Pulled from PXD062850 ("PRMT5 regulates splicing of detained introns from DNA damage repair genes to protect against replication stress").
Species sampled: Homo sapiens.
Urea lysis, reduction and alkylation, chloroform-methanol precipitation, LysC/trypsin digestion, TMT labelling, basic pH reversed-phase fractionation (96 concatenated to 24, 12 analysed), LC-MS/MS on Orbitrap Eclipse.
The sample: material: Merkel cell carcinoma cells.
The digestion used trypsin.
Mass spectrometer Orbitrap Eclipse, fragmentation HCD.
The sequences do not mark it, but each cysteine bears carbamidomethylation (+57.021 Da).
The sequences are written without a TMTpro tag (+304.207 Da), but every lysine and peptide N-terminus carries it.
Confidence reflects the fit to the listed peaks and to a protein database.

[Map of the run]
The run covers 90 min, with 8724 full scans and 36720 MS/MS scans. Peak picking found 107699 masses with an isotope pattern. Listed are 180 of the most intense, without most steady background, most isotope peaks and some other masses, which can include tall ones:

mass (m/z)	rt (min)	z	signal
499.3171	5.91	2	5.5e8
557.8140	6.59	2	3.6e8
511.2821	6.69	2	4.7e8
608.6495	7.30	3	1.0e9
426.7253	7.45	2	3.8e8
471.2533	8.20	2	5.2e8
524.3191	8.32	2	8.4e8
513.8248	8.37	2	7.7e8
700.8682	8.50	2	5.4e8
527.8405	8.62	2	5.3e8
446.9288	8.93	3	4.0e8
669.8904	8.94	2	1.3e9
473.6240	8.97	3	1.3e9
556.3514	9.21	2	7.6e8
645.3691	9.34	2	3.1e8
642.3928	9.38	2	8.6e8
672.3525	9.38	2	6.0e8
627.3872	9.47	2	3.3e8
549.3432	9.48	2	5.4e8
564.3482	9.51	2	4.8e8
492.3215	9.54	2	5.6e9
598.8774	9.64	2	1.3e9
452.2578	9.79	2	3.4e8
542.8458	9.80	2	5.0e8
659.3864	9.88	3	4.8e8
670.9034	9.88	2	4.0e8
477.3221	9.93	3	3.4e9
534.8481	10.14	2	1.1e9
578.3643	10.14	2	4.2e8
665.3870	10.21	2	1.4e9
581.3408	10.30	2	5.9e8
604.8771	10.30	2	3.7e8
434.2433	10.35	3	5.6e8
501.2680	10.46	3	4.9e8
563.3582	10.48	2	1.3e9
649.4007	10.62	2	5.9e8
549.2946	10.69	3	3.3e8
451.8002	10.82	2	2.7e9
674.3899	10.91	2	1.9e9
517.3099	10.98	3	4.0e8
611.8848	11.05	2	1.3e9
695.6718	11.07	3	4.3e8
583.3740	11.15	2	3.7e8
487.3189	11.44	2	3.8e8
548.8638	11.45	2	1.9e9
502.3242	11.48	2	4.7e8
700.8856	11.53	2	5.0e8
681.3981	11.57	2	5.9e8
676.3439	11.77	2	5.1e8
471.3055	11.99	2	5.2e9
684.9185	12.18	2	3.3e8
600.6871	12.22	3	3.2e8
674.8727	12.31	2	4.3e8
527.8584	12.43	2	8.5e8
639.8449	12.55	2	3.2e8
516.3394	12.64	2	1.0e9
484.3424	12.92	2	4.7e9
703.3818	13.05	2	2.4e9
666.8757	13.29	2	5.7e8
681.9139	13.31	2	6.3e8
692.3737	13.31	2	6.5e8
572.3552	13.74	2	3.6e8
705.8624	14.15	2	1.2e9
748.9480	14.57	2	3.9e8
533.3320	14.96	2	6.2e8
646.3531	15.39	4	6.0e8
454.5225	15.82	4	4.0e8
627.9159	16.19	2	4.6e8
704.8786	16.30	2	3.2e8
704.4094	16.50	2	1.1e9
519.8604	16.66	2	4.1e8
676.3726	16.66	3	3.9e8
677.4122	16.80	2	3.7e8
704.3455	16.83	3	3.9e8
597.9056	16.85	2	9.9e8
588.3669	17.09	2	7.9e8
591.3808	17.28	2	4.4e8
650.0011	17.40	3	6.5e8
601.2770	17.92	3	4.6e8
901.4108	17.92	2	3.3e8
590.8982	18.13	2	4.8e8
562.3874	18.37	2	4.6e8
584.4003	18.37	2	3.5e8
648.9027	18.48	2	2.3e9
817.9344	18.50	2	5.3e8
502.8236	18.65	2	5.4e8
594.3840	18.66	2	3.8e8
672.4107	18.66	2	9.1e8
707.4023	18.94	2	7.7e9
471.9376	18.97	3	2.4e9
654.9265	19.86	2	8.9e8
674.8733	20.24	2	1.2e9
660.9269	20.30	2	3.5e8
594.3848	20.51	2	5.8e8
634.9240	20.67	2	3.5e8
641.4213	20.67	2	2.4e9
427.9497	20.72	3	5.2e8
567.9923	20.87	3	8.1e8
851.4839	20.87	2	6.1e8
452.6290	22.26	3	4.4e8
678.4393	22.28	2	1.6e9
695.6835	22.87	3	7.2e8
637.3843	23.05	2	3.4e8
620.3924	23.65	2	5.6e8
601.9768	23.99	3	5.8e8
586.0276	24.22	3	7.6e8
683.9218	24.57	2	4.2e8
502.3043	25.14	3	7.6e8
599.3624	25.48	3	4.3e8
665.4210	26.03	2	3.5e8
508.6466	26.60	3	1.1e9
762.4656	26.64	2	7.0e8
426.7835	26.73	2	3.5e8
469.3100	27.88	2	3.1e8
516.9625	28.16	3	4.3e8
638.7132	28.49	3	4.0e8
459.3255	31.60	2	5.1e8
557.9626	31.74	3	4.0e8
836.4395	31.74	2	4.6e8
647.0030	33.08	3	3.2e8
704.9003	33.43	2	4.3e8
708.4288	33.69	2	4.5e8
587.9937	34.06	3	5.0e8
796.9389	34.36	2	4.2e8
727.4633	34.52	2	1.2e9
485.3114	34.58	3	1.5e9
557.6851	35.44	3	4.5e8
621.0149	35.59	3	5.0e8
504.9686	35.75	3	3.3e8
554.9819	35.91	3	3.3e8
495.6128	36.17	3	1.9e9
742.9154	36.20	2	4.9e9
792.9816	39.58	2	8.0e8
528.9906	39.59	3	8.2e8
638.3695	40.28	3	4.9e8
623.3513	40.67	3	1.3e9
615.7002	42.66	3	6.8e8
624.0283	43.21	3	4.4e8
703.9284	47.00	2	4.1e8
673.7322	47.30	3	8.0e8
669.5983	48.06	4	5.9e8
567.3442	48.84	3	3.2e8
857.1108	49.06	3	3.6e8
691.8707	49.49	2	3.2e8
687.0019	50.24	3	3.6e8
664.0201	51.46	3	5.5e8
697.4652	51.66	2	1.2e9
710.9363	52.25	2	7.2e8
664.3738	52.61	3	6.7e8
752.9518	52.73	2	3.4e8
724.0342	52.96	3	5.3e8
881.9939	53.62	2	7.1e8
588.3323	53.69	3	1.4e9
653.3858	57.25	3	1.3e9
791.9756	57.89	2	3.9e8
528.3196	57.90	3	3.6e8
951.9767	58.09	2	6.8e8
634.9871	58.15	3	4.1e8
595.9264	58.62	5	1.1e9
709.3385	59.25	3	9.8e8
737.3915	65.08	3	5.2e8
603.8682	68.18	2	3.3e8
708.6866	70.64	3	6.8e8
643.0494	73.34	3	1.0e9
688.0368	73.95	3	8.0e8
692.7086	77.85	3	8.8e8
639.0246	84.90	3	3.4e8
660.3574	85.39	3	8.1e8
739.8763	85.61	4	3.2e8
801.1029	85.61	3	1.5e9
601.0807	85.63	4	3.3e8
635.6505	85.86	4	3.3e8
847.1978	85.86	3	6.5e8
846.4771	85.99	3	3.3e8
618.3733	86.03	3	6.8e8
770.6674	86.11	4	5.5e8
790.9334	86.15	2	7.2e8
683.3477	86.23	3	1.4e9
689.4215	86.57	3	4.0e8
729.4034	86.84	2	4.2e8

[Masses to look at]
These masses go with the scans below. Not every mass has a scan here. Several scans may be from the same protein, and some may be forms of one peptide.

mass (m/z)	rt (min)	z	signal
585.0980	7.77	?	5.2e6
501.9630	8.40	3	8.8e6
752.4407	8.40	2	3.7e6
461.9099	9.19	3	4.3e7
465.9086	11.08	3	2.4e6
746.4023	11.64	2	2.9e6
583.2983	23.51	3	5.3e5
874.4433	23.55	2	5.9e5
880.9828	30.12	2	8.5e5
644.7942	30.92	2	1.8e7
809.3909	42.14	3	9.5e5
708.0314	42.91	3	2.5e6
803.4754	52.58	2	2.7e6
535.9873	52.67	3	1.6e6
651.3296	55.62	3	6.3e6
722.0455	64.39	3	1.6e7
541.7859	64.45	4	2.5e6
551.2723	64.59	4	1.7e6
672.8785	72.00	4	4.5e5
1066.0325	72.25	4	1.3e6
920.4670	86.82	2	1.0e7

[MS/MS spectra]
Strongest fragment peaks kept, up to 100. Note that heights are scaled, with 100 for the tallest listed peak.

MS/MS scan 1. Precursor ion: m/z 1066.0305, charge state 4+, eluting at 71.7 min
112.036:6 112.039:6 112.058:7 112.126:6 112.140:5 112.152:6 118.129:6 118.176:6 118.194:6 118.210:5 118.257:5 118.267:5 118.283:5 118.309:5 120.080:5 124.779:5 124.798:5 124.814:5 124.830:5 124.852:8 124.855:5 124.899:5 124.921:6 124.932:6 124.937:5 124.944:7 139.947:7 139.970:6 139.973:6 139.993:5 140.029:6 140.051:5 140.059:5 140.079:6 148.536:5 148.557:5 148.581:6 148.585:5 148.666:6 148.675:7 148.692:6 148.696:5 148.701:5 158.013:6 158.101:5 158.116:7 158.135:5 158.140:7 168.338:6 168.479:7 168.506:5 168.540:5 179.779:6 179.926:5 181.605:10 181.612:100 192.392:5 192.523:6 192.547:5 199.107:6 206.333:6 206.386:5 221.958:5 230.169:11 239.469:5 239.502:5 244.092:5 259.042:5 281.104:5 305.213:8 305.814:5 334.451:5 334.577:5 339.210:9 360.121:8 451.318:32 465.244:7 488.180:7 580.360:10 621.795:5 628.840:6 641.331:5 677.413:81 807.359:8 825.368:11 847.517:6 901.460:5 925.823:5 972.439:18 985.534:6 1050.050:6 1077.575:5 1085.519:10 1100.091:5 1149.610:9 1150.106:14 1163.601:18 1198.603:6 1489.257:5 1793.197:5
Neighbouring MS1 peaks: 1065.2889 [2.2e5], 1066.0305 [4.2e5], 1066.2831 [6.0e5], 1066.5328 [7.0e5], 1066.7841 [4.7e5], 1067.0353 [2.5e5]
Interpretation: CSEGSFLLTTFPRPVTVEPM(+15.99)DQLDDEEGLPEK
Conf.: high
Runners-up: none found
From: Non-POU domain-containing octamer-binding protein (NONO, Q15233)
Peak assignments: 451.318 (y1), 580.360 (y2), 677.413 (y3), 339.210 (y3(2+)), 847.517 (y5), 465.244 (b1), 825.368 (b5), 972.439 (b6), 1085.519 (b7), 1198.603 (b8), 1163.601 (b18(2+)), 807.359 (b5-18), 360.121 (internal-PM(+15.99)D), 488.180 (internal-PM(+15.99)DQ), 120.080 (F immonium), 305.213 (intact tag)

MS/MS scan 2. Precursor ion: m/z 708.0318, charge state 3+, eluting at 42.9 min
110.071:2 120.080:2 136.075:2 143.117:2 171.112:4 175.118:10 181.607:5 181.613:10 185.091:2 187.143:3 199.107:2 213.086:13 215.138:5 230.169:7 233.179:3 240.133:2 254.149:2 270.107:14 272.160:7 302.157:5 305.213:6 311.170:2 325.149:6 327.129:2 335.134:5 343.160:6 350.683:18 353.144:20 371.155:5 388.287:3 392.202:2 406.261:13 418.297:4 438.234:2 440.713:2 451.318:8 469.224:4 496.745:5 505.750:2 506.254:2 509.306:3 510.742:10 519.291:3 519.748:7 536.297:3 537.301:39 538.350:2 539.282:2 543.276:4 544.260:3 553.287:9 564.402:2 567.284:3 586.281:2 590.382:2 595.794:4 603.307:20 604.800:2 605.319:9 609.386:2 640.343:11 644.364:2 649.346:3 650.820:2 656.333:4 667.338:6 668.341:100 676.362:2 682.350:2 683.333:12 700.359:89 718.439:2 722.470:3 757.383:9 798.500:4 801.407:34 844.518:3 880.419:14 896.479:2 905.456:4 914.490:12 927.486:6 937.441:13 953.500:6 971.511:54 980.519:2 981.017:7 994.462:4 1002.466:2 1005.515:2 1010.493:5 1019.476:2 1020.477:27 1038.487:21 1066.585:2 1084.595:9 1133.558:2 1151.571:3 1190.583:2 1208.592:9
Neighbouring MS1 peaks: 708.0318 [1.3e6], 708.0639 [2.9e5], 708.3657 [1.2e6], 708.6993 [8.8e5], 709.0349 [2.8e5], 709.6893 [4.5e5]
Interpretation: TMMPDGTLGLTPPTTER
Conf.: very high
Runners-up: none found
From: Non-POU domain-containing octamer-binding protein (NONO, Q15233)
Peak assignments: 175.118 (y1), 506.254 (y4), 603.307 (y5), 302.157 (y5(2+)), 700.359 (y6), 350.683 (y6(2+)), 801.407 (y7), 914.490 (y8), 971.511 (y9), 1084.595 (y10), 406.261 (b1), 537.301 (b2), 668.341 (b3), 880.419 (b5), 937.441 (b6), 1038.487 (b7), 1151.571 (b8), 1208.592 (b9), 586.281 (y5-17), 682.350 (y6-18), 683.333 (y6-17), 392.202 (y7-18(2+)), 896.479 (y8-18), 953.500 (y9-18), 1066.585 (y10-18), 519.291 (b2-18), 1020.477 (b7-18), 1133.558 (b8-18), 1190.583 (b9-18), 509.306 (a2), 640.343 (a3), 1010.493 (a7), 143.117 (internal-LG-28), 171.112 (internal-LG), 185.091 (internal-PD-28), 187.143 (internal-TL-28), 199.107 (internal-TP), 213.086 (internal-PD), 215.138 (internal-TL), 254.149 (internal-GTL-18), 270.107 (internal-PDG), 272.160 (internal-GTL), 371.155 (internal-PDGT), 305.213 (intact tag)

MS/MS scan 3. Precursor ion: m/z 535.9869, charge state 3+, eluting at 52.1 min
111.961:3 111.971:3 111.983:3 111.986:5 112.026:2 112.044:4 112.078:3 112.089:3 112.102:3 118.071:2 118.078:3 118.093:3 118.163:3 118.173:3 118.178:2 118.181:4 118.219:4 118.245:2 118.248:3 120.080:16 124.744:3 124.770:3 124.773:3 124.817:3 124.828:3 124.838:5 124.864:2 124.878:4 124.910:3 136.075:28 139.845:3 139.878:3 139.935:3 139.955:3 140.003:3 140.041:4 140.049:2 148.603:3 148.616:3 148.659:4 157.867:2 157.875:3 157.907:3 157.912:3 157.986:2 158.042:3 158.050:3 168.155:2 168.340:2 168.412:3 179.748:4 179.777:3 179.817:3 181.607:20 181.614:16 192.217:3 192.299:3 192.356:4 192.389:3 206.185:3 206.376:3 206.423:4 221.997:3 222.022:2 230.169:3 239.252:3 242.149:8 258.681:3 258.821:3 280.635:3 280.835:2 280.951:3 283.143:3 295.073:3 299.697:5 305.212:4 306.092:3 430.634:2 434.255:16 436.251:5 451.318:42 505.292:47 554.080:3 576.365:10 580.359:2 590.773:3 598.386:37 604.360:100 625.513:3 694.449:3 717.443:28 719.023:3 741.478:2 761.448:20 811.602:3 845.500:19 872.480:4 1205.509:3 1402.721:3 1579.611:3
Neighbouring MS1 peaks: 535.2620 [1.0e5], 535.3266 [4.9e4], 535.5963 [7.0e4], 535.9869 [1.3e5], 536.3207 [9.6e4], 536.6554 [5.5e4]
Interpretation: EAVLQYFK
Conf.: very high
Runners-up: none found
From: Tripartite motif-containing protein 59 (TRIM59, Q8IWR1) (or a close relative)
Peak assignments: 451.318 (y1), 598.386 (y2), 299.697 (y2(2+)), 761.448 (y3), 434.255 (b1), 505.292 (b2), 604.360 (b3), 717.443 (b4), 845.500 (b5), 872.480 (y4-17), 576.365 (a3), 242.149 (internal-LQ), 120.080 (F immonium), 136.075 (Y immonium), 305.212 (intact tag)

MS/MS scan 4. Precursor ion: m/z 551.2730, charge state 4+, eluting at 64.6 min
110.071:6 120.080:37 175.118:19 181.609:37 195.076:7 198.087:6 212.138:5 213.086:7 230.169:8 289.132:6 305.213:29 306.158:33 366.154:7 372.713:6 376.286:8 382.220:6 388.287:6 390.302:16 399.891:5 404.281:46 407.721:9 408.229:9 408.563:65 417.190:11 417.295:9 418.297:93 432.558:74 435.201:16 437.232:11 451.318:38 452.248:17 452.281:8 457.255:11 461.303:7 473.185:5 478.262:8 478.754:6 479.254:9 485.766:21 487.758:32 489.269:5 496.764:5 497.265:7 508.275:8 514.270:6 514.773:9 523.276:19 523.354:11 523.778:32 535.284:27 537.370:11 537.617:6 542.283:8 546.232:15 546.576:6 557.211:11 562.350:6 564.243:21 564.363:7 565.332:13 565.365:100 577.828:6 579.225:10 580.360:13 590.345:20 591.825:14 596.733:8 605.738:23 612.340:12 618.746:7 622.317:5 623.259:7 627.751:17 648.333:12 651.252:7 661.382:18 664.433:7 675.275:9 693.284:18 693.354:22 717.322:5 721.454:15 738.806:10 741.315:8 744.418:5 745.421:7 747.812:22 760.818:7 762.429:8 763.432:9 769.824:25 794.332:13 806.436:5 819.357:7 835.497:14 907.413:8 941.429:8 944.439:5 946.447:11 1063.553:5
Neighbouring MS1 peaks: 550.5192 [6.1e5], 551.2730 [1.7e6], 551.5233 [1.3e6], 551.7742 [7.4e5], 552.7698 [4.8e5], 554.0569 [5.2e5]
Interpretation: LFVGNLPPDITEEEMR, carrying a calcium ion in place of two protons (+37.947 Da) at an undetermined site
Conf.: high
Runners-up: none found
From: Non-POU domain-containing octamer-binding protein (NONO, Q15233)
Peak assignments: 175.118 (y1), 306.158 (y2), 435.201 (y3), 564.243 (y4), 693.284 (y5), 794.332 (y6), 907.413 (y7), 579.225 (y9(2+)), 627.751 (y10(2+)), 741.315 (y12(2+)), 769.824 (y13(2+)), 819.357 (y14(2+)), 418.297 (b1), 565.365 (b2), 664.433 (b3), 721.454 (b4), 835.497 (b5), 289.132 (y2-17), 417.190 (y3-18), 546.232 (y4-18), 675.275 (y5-18), 618.746 (y10-18(2+)), 760.818 (y13-18(2+)), 390.302 (a1), 537.370 (a2), 120.080 (F immonium), 305.213 (intact tag)

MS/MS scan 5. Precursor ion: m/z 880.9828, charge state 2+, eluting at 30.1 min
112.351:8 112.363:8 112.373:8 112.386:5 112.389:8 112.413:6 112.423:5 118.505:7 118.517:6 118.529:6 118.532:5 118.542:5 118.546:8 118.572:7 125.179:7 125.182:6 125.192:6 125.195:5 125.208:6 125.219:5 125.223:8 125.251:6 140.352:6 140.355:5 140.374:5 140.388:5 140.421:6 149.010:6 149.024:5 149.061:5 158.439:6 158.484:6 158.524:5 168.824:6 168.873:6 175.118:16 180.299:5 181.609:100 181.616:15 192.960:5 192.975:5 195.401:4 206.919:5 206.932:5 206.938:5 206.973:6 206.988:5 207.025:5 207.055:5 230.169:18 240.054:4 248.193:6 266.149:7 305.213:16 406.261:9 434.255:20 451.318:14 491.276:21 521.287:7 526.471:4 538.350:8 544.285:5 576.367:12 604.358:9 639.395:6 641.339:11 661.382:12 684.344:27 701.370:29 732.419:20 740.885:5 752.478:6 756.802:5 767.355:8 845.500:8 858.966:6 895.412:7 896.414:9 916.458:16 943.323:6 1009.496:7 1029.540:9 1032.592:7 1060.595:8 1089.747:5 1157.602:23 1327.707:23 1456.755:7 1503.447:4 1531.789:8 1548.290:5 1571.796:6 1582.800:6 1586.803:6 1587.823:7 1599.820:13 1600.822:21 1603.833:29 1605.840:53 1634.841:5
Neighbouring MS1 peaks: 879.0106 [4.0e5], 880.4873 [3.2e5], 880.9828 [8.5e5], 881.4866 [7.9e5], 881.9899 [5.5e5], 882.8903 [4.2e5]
Interpretation: EGIGAIGGTPPAFNR
Conf.: very high
Runners-up: none found
From: Non-POU domain-containing octamer-binding protein (NONO, Q15233)
Peak assignments: 175.118 (y1), 701.370 (y6), 916.458 (y9), 1029.540 (y10), 1157.602 (y12), 1327.707 (y14), 434.255 (b1), 491.276 (b2), 604.358 (b3), 661.382 (b4), 732.419 (b5), 845.500 (b6), 1060.595 (b9), 684.344 (y6-17), 406.261 (a1), 576.367 (a3), 1032.592 (a9), 266.149 (internal-PPA), 305.213 (intact tag)

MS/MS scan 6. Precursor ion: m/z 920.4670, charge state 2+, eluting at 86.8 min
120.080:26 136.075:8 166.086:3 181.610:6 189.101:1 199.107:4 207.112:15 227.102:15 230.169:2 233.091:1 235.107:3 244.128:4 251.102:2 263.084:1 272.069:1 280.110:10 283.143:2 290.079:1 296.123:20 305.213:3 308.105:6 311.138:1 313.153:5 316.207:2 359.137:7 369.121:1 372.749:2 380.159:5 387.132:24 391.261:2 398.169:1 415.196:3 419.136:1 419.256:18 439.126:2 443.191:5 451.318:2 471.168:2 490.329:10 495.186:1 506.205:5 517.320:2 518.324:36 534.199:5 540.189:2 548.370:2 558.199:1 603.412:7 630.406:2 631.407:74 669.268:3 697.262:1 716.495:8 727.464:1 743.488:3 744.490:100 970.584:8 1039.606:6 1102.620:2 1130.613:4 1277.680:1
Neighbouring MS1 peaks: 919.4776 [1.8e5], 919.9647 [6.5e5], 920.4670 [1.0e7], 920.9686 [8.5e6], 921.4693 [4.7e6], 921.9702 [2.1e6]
Interpretation: NVLLPECFYSFF
Conf.: very high
Runners-up: none found
From: Epithelial splicing regulatory protein 1 (ESRP1, Q6NXG1)
Peak assignments: 166.086 (y1), 313.153 (y2), 419.256 (b1), 518.324 (b2), 631.407 (b3), 744.490 (b4), 970.584 (b6), 1130.613 (b7), 1277.680 (b8), 727.464 (b4-17), 391.261 (a1), 490.329 (a2), 603.412 (a3), 716.495 (a4), 1102.620 (a7), 199.107 (internal-PE-28), 207.112 (internal-SF-28), 227.102 (internal-PE), 233.091 (internal-YS-18), 235.107 (internal-SF), 251.102 (internal-YS), 272.069 (internal-EC-18), 280.110 (internal-CF-28), 283.143 (internal-FY-28), 290.079 (internal-EC), 308.105 (internal-CF), 311.138 (internal-FY), 369.121 (internal-PEC-18), 380.159 (internal-FYS-18), 387.132 (internal-PEC), 398.169 (internal-FYS), 471.168 (internal-CFY), 534.199 (internal-PECF), 558.199 (internal-CFYS), 697.262 (internal-PECFY), 120.080 (F immonium), 136.075 (Y immonium), 305.213 (intact tag)

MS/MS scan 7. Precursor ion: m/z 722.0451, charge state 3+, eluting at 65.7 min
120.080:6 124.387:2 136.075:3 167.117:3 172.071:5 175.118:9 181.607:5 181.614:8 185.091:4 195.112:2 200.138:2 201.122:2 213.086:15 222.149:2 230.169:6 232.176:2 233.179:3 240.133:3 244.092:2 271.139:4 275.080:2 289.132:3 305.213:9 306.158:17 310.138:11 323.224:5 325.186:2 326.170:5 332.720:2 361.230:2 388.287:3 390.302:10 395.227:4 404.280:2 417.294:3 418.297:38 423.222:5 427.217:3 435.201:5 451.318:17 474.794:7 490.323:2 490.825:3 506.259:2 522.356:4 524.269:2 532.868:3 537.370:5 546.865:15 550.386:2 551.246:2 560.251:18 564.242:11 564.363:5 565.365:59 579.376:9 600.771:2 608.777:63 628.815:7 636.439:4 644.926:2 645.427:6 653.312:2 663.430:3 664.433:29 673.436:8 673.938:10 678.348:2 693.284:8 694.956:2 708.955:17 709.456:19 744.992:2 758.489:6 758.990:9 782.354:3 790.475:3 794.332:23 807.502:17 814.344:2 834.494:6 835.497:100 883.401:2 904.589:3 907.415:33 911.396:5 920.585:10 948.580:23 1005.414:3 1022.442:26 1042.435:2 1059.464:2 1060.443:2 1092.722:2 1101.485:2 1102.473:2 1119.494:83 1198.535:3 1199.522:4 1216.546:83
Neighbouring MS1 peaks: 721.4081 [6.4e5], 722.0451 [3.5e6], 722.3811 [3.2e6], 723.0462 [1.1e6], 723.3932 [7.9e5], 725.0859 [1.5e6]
Against scan 4, this peptide measures about 37.95 Da lighter. The peaks in common include scan 4's b5, y1, y2, y3, y4, y5, y6 and y7. Shifted by that mass, divided by the ion's charge: that scan's y9(2+) to 560.251, y10(2+) to 608.777.
Interpretation: LFVGNLPPDITEEEMR
Conf.: very high
Runners-up: none found
From: Non-POU domain-containing octamer-binding protein (NONO, Q15233)
Peak assignments: 175.118 (y1), 306.158 (y2), 435.201 (y3), 564.242 (y4), 693.284 (y5), 794.332 (y6), 907.415 (y7), 1022.442 (y8), 1119.494 (y9), 560.251 (y9(2+)), 1216.546 (y10), 608.777 (y10(2+)), 418.297 (b1), 565.365 (b2), 664.433 (b3), 835.497 (b5), 948.580 (b6), 289.132 (y2-17), 1005.414 (y8-17), 1101.485 (y9-18), 1102.473 (y9-17), 551.246 (y9-18(2+)), 1198.535 (y10-18), 1199.522 (y10-17), 390.302 (a1), 537.370 (a2), 636.439 (a3), 807.502 (a5), 920.585 (a6), 167.117 (internal-PP-28), 172.071 (internal-GN), 185.091 (internal-PD-28), 195.112 (internal-PP), 213.086 (internal-PD), 271.139 (internal-VGN), 310.138 (internal-PPD), 325.186 (internal-NLP), 326.170 (internal-PDI), 423.222 (internal-LPPD), 427.217 (internal-PDIT), 524.269 (internal-PPDIT), 653.312 (internal-PPDITE), 120.080 (F immonium), 305.213 (intact tag)

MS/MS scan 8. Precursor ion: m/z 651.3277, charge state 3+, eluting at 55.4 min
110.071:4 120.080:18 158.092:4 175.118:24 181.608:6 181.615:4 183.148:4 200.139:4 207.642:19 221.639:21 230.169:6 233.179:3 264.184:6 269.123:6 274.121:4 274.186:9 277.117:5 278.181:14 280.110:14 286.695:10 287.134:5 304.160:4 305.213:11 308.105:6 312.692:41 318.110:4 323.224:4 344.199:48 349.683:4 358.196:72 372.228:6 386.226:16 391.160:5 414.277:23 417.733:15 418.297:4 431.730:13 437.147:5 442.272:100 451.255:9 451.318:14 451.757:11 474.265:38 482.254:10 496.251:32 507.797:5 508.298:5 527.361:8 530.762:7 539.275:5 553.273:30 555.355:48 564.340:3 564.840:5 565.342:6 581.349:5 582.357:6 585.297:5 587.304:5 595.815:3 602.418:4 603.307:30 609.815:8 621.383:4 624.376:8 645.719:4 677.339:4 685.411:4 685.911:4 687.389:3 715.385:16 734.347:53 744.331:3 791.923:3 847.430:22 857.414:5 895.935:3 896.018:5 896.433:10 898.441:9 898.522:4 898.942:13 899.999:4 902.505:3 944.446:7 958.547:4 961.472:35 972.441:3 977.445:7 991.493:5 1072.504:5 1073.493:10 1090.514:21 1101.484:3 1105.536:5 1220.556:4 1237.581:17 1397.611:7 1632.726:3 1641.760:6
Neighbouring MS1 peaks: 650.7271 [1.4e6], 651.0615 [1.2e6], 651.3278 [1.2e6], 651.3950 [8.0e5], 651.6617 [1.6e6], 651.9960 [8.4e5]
Interpretation: HLCFENLMEGIER
Conf.: very high
Runners-up: none found
From: Exportin-7 (XPO7, Q9UIA9)
Peak assignments: 175.118 (y1), 304.160 (y2), 474.265 (y4), 603.307 (y5), 734.347 (y6), 847.430 (y7), 961.472 (y8), 1090.514 (y9), 1237.581 (y10), 1397.611 (y11), 442.272 (b1), 221.639 (b1(2+)), 555.355 (b2), 278.181 (b2(2+)), 715.385 (b3), 358.196 (b3(2+)), 431.730 (b4(2+)), 991.493 (b5), 496.251 (b5(2+)), 1105.536 (b6), 553.273 (b6(2+)), 609.815 (b7(2+)), 158.092 (y1-17), 287.134 (y2-17), 585.297 (y5-18), 944.446 (y8-17), 1072.504 (y9-18), 1073.493 (y9-17), 1220.556 (y10-17), 414.277 (a1), 527.361 (a2), 687.389 (a3), 274.121 (internal-LC), 277.117 (internal-FE), 280.110 (internal-CF-28), 308.105 (internal-CF), 318.110 (internal-MEG), 391.160 (internal-FEN), 437.147 (internal-CFE), 110.071 (H immonium), 120.080 (F immonium), 305.213 (intact tag)

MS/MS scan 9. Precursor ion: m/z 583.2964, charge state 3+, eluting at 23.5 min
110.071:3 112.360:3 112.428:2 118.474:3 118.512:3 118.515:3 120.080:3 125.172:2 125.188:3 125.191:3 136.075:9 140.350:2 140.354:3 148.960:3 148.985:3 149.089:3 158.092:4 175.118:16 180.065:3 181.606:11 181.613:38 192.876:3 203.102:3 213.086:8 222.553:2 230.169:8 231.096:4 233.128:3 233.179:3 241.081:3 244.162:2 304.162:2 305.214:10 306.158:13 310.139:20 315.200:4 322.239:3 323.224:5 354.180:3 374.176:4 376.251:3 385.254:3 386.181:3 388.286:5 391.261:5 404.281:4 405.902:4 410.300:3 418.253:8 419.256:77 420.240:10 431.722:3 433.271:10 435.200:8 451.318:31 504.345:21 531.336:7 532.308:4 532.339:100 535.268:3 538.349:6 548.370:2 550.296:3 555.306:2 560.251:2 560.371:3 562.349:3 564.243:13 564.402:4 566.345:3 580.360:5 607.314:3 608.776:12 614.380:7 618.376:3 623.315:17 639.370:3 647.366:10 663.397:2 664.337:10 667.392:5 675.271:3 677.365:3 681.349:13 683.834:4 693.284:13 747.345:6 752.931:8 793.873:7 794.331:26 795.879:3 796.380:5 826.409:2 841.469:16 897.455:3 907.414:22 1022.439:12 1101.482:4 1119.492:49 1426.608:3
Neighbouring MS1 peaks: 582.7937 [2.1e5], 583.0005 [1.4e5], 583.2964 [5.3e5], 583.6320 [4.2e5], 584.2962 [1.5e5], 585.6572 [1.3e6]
Compared with scan 7, the neutral mass is about 416.25 Da lighter. Shared peaks include scan 7's y4, y5, y6, y7, y8, y9, y9(2+) and y10(2+). Shifted by that mass: that scan's b5 to 419.256 (b1 here), b6 to 532.339 (b2 here).
Interpretation: NLPPDITEEEMR
Conf.: very high
Runners-up: none found
From: Non-POU domain-containing octamer-binding protein (NONO, Q15233)
Peak assignments: 175.118 (y1), 306.158 (y2), 435.200 (y3), 564.243 (y4), 693.284 (y5), 794.331 (y6), 907.414 (y7), 1022.439 (y8), 1119.492 (y9), 560.251 (y9(2+)), 608.776 (y10(2+)), 419.256 (b1), 532.339 (b2), 841.469 (b5), 158.092 (y1-17), 675.271 (y5-18), 1101.482 (y9-18), 391.261 (a1), 504.345 (a2), 203.102 (internal-TE-28), 213.086 (internal-PD), 231.096 (internal-TE), 310.139 (internal-PPD), 305.214 (intact tag)

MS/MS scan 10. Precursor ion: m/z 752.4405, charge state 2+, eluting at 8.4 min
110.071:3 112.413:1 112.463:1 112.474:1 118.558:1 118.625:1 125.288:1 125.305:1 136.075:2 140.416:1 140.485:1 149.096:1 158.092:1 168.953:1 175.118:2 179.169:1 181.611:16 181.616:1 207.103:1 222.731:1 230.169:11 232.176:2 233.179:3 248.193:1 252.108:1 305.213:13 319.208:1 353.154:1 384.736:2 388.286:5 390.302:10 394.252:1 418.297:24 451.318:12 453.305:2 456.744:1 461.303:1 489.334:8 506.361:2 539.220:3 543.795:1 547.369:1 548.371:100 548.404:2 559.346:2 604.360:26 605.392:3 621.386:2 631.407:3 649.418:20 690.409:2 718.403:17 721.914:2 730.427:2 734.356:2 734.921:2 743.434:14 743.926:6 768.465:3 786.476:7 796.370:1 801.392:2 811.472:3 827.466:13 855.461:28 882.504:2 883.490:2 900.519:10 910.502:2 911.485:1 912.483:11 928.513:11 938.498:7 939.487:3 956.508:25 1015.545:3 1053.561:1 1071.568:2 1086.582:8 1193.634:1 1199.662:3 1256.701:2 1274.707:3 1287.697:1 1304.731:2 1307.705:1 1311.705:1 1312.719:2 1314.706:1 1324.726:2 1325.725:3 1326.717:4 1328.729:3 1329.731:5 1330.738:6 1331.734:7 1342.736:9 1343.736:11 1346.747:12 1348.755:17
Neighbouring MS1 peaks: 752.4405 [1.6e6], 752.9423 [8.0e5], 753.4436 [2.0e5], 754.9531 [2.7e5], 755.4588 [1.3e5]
Interpretation: IADNHTPK
Conf.: very high
Runners-up: none found
From: Small ubiquitin-related modifier 1 (SUMO1, P63165)
Peak assignments: 451.318 (y1), 548.371 (y2), 649.418 (y3), 786.476 (y4), 900.519 (y5), 1015.545 (y6), 1086.582 (y7), 543.795 (y7(2+)), 418.297 (b1), 489.334 (b2), 604.360 (b3), 718.403 (b4), 855.461 (b5), 956.508 (b6), 1053.561 (b7), 631.407 (y3-18), 768.465 (y4-18), 384.736 (y4-18(2+)), 882.504 (y5-18), 883.490 (y5-17), 938.498 (b6-18), 939.487 (b6-17), 390.302 (a1), 690.409 (a4), 827.466 (a5), 928.513 (a6), 743.434 (parent-18(2+)), 743.926 (parent-17(2+)), 252.108 (internal-NH), 353.154 (internal-NHT), 110.071 (H immonium), 305.213 (intact tag)

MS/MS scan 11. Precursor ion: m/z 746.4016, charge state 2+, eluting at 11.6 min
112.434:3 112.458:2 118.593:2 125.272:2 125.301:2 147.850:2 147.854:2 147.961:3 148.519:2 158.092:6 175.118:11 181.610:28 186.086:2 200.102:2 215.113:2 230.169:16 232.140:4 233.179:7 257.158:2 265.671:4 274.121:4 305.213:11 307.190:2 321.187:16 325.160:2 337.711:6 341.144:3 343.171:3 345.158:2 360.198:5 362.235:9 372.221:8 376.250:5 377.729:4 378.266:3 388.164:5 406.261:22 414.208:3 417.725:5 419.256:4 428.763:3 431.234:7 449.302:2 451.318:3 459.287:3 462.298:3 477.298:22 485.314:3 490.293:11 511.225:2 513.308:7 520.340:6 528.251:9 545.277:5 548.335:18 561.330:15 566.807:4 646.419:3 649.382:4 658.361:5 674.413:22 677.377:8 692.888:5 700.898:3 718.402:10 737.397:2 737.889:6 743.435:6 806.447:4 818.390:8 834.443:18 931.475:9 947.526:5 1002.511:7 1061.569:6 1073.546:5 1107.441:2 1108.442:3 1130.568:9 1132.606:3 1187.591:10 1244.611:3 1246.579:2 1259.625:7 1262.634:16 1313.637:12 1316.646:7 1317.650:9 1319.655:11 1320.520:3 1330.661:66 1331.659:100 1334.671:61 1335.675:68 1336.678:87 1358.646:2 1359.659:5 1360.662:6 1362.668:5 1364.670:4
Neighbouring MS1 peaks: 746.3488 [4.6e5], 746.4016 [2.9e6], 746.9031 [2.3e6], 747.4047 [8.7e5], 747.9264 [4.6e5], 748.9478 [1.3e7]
Interpretation: GGAALCLNAQGR
Conf.: very high
Runners-up: none found
From: Epithelial splicing regulatory protein 1 (ESRP1, Q6NXG1)
Peak assignments: 175.118 (y1), 232.140 (y2), 360.198 (y3), 431.234 (y4), 545.277 (y5), 658.361 (y6), 818.390 (y7), 931.475 (y8), 1002.511 (y9), 1073.546 (y10), 1130.568 (y11), 362.235 (b1), 419.256 (b2), 490.293 (b3), 561.330 (b4), 674.413 (b5), 834.443 (b6), 947.526 (b7), 1061.569 (b8), 1132.606 (b9), 158.092 (y1-17), 215.113 (y2-17), 343.171 (y3-17), 414.208 (y4-17), 528.251 (y5-17), 462.298 (a3), 646.419 (a5), 806.447 (a6), 737.397 (parent-18(2+)), 737.889 (parent-17(2+)), 200.102 (internal-GAA), 345.158 (internal-ALC), 388.164 (internal-CLN), 305.213 (intact tag)

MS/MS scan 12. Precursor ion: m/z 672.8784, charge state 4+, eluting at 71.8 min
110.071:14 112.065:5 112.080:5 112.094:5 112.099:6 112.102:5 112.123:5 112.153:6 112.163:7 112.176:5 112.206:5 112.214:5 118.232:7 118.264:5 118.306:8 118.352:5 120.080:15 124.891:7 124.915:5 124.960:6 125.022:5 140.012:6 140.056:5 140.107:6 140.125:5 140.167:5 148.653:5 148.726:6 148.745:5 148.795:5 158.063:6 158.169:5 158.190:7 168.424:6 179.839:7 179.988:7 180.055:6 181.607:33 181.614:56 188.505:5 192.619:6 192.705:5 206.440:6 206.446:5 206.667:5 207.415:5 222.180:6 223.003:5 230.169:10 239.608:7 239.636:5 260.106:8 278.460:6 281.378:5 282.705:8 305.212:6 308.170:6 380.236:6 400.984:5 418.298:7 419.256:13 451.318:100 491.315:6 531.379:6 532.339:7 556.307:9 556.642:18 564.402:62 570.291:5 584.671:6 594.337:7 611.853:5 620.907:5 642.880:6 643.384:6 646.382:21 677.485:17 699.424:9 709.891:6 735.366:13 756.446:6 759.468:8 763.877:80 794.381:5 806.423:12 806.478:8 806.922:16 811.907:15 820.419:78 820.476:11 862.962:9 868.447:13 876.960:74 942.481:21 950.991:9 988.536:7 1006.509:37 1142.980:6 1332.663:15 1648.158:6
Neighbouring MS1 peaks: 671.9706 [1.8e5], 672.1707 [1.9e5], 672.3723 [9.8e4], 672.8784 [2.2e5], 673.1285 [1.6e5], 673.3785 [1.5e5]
Interpretation: NLNLNDESQHGLLMQLLK
Conf.: very high
Runners-up: none found
From: Exportin-7 (XPO7, Q9UIA9)
Peak assignments: 451.318 (y1), 564.402 (y2), 282.705 (y2(2+)), 677.485 (y3), 419.256 (b1), 532.339 (b2), 646.382 (b3), 759.468 (b4), 988.536 (b6), 1332.663 (b9), 735.366 (b10(2+)), 763.877 (b11(2+)), 820.419 (b12(2+)), 876.960 (b13(2+)), 942.481 (b14(2+)), 1006.509 (b15(2+)), 811.907 (b12-17(2+)), 868.447 (b13-17(2+)), 260.106 (internal-MQ), 308.170 (internal-HGL), 110.071 (H immonium), 305.212 (intact tag)

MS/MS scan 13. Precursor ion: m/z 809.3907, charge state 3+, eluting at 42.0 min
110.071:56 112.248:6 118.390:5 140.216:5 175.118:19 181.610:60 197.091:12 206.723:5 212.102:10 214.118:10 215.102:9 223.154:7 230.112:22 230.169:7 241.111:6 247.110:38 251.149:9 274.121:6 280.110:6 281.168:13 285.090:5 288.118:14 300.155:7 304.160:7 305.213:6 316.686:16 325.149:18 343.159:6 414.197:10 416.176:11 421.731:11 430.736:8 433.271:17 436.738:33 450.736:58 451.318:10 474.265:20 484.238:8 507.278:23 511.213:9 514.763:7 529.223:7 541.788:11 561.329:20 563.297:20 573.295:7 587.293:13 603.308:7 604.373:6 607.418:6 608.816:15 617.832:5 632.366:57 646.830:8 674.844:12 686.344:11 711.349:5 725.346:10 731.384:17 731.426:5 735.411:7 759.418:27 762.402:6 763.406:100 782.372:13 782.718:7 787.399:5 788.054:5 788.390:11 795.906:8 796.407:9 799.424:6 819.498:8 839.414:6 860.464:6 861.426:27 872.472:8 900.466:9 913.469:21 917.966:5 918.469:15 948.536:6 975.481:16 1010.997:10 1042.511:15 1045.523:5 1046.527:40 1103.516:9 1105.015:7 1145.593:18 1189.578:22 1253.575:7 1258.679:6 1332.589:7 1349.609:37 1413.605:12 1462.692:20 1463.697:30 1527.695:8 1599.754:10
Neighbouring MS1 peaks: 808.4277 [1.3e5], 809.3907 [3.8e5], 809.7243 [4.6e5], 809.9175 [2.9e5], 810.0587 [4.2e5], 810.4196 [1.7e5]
Relative to scan 8, this peptide measures about 474.19 Da heavier. The peaks in common include scan 8's y1, y2, y4 and y5.
Interpretation: QQAMHLCFENLM(+15.99)EGIER
Conf.: very high
Runners-up: none found
From: Exportin-7 (XPO7, Q9UIA9)
Peak assignments: 175.118 (y1), 304.160 (y2), 474.265 (y4), 603.308 (y5), 1253.575 (y10), 1413.605 (y11), 433.271 (b1), 561.329 (b2), 632.366 (b3), 763.406 (b4), 900.466 (b5), 450.736 (b5(2+)), 507.278 (b6(2+)), 587.293 (b7(2+)), 725.346 (b9(2+)), 782.372 (b10(2+)), 686.344 (y6-64), 799.424 (y7-64), 913.469 (y8-64), 1042.511 (y9-64), 1189.578 (y10-64), 1349.609 (y11-64), 1462.692 (y12-64), 1599.754 (y13-64), 604.373 (a3), 735.411 (a4), 872.472 (a5), 788.054 (parent-64(3+)), 300.155 (internal-EGI), 110.071 (H immonium), 305.213 (intact tag), 788.390 (parent-64(3+) iso1), 1463.697 (y12-64 iso1)

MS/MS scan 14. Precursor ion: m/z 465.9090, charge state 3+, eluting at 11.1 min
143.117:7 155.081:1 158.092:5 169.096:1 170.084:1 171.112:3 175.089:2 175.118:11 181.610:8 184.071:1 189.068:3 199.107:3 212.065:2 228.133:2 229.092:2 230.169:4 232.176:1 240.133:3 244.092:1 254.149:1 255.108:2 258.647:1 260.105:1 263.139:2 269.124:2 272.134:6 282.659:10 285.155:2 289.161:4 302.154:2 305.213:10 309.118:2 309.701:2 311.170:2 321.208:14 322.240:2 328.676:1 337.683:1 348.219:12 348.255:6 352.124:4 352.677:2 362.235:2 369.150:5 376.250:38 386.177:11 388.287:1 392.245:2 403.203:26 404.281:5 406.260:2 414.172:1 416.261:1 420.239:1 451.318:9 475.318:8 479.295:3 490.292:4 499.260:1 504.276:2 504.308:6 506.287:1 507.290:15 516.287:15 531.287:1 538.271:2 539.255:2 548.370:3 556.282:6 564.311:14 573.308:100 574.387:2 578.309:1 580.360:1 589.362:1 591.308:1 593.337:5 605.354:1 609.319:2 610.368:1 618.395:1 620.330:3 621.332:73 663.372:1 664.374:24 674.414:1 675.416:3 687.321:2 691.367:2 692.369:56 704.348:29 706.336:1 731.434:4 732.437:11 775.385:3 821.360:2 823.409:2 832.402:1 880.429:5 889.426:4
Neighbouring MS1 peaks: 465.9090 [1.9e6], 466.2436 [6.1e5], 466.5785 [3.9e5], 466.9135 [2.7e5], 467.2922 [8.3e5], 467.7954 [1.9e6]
Interpretation: AMGGAMGINNR
Conf.: very high
Runners-up: none found
From: Non-POU domain-containing octamer-binding protein (NONO, Q15233)
Peak assignments: 175.118 (y1), 289.161 (y2), 403.203 (y3), 516.287 (y4), 258.647 (y4(2+)), 573.308 (y5), 704.348 (y6), 352.677 (y6(2+)), 775.385 (y7), 832.402 (y8), 889.426 (y9), 376.250 (b1), 507.290 (b2), 564.311 (b3), 621.332 (b4), 692.369 (b5), 823.409 (b6), 880.429 (b7), 158.092 (y1-17), 272.134 (y2-17), 386.177 (y3-17), 499.260 (y4-17), 556.282 (y5-17), 687.321 (y6-17), 348.255 (a1), 479.295 (a2), 593.337 (a4), 664.374 (a5), 143.117 (internal-GI-28), 171.112 (internal-GI), 189.068 (internal-MG), 228.133 (internal-IN), 229.092 (internal-NN), 260.105 (internal-GAM), 285.155 (internal-GIN), 302.154 (internal-MGI), 305.213 (intact tag)

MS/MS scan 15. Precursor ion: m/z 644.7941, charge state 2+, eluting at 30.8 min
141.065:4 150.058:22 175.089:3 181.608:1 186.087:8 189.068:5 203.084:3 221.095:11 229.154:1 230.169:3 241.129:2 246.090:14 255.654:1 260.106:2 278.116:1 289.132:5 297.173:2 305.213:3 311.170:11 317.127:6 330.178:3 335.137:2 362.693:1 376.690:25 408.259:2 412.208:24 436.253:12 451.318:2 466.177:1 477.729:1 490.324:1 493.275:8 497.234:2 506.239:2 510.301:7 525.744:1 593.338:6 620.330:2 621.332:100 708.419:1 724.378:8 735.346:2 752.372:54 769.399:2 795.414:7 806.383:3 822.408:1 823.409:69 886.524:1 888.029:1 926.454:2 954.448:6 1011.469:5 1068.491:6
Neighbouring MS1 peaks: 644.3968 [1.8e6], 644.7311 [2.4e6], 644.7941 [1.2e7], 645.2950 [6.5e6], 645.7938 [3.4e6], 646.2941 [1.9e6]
Interpretation: MGQMAMGGAM
Conf.: very high
Runners-up: none found
From: Non-POU domain-containing octamer-binding protein (NONO, Q15233)
Peak assignments: 150.058 (y1), 221.095 (y2), 278.116 (y3), 335.137 (y4), 466.177 (y5), 436.253 (b1), 493.275 (b2), 621.332 (b3), 752.372 (b4), 823.409 (b5), 954.448 (b6), 1011.469 (b7), 1068.491 (b8), 203.084 (y2-18), 260.106 (y3-18), 317.127 (y4-18), 735.346 (b4-17), 806.383 (b5-17), 408.259 (a1), 593.338 (a3), 724.378 (a4), 795.414 (a5), 926.454 (a6), 186.087 (internal-GQ), 189.068 (internal-MG), 246.090 (internal-MGG), 305.213 (intact tag)

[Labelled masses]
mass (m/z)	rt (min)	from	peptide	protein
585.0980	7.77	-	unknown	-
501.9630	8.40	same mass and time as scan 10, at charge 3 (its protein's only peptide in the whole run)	IADNHTPK	SUMO1 (rests on one peptide)
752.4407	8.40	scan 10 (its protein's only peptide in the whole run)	IADNHTPK	SUMO1 (rests on one peptide)
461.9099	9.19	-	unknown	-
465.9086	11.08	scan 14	AMGGAMGINNR	NONO
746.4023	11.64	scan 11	GGAALCLNAQGR	ESRP1
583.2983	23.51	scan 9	NLPPDITEEEMR	NONO
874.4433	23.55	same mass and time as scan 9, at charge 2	NLPPDITEEEMR	NONO
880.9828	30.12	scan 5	EGIGAIGGTPPAFNR	NONO
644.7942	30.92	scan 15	MGQMAMGGAM	NONO
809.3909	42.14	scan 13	QQAMHLCFENLM(+15.99)EGIER	XPO7
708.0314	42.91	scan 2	TMMPDGTLGLTPPTTER	NONO
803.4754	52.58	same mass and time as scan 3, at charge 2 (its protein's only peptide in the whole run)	EAVLQYFK	TRIM59 (or a close relative) (rests on one peptide)
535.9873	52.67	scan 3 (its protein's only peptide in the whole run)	EAVLQYFK	TRIM59 (or a close relative) (rests on one peptide)
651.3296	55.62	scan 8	HLCFENLMEGIER	XPO7
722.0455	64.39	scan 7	LFVGNLPPDITEEEMR	NONO
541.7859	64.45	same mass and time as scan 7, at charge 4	LFVGNLPPDITEEEMR	NONO
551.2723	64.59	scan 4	LFVGNLPPDITEEEMR + a calcium ion in place of two protons (+37.947 Da) (site open)	NONO
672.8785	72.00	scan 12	NLNLNDESQHGLLMQLLK	XPO7
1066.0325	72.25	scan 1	CSEGSFLLTTFPRPVTVEPM(+15.99)DQLDDEEGLPEK	NONO
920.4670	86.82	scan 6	NVLLPECFYSFF	ESRP1

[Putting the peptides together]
- Scans 1, 2, 4, 5, 7, 9, 14 and 15: 7 peptides of Non-POU domain-containing octamer-binding protein (NONO, Q15233). These scans cover residues 76-91, 208-239, 384-398, 418-434 and 442-456 of its 471 residues.
- Scans 6 and 11: 2 peptides of Epithelial splicing regulatory protein 1 (ESRP1, Q6NXG1). These scans cover residues 126-137 and 253-264 of its 681 residues.
- Scans 8, 12 and 13: 3 peptides of Exportin-7 (XPO7, Q9UIA9). These scans cover residues 204-221 and 1032-1048 of its 1087 residues.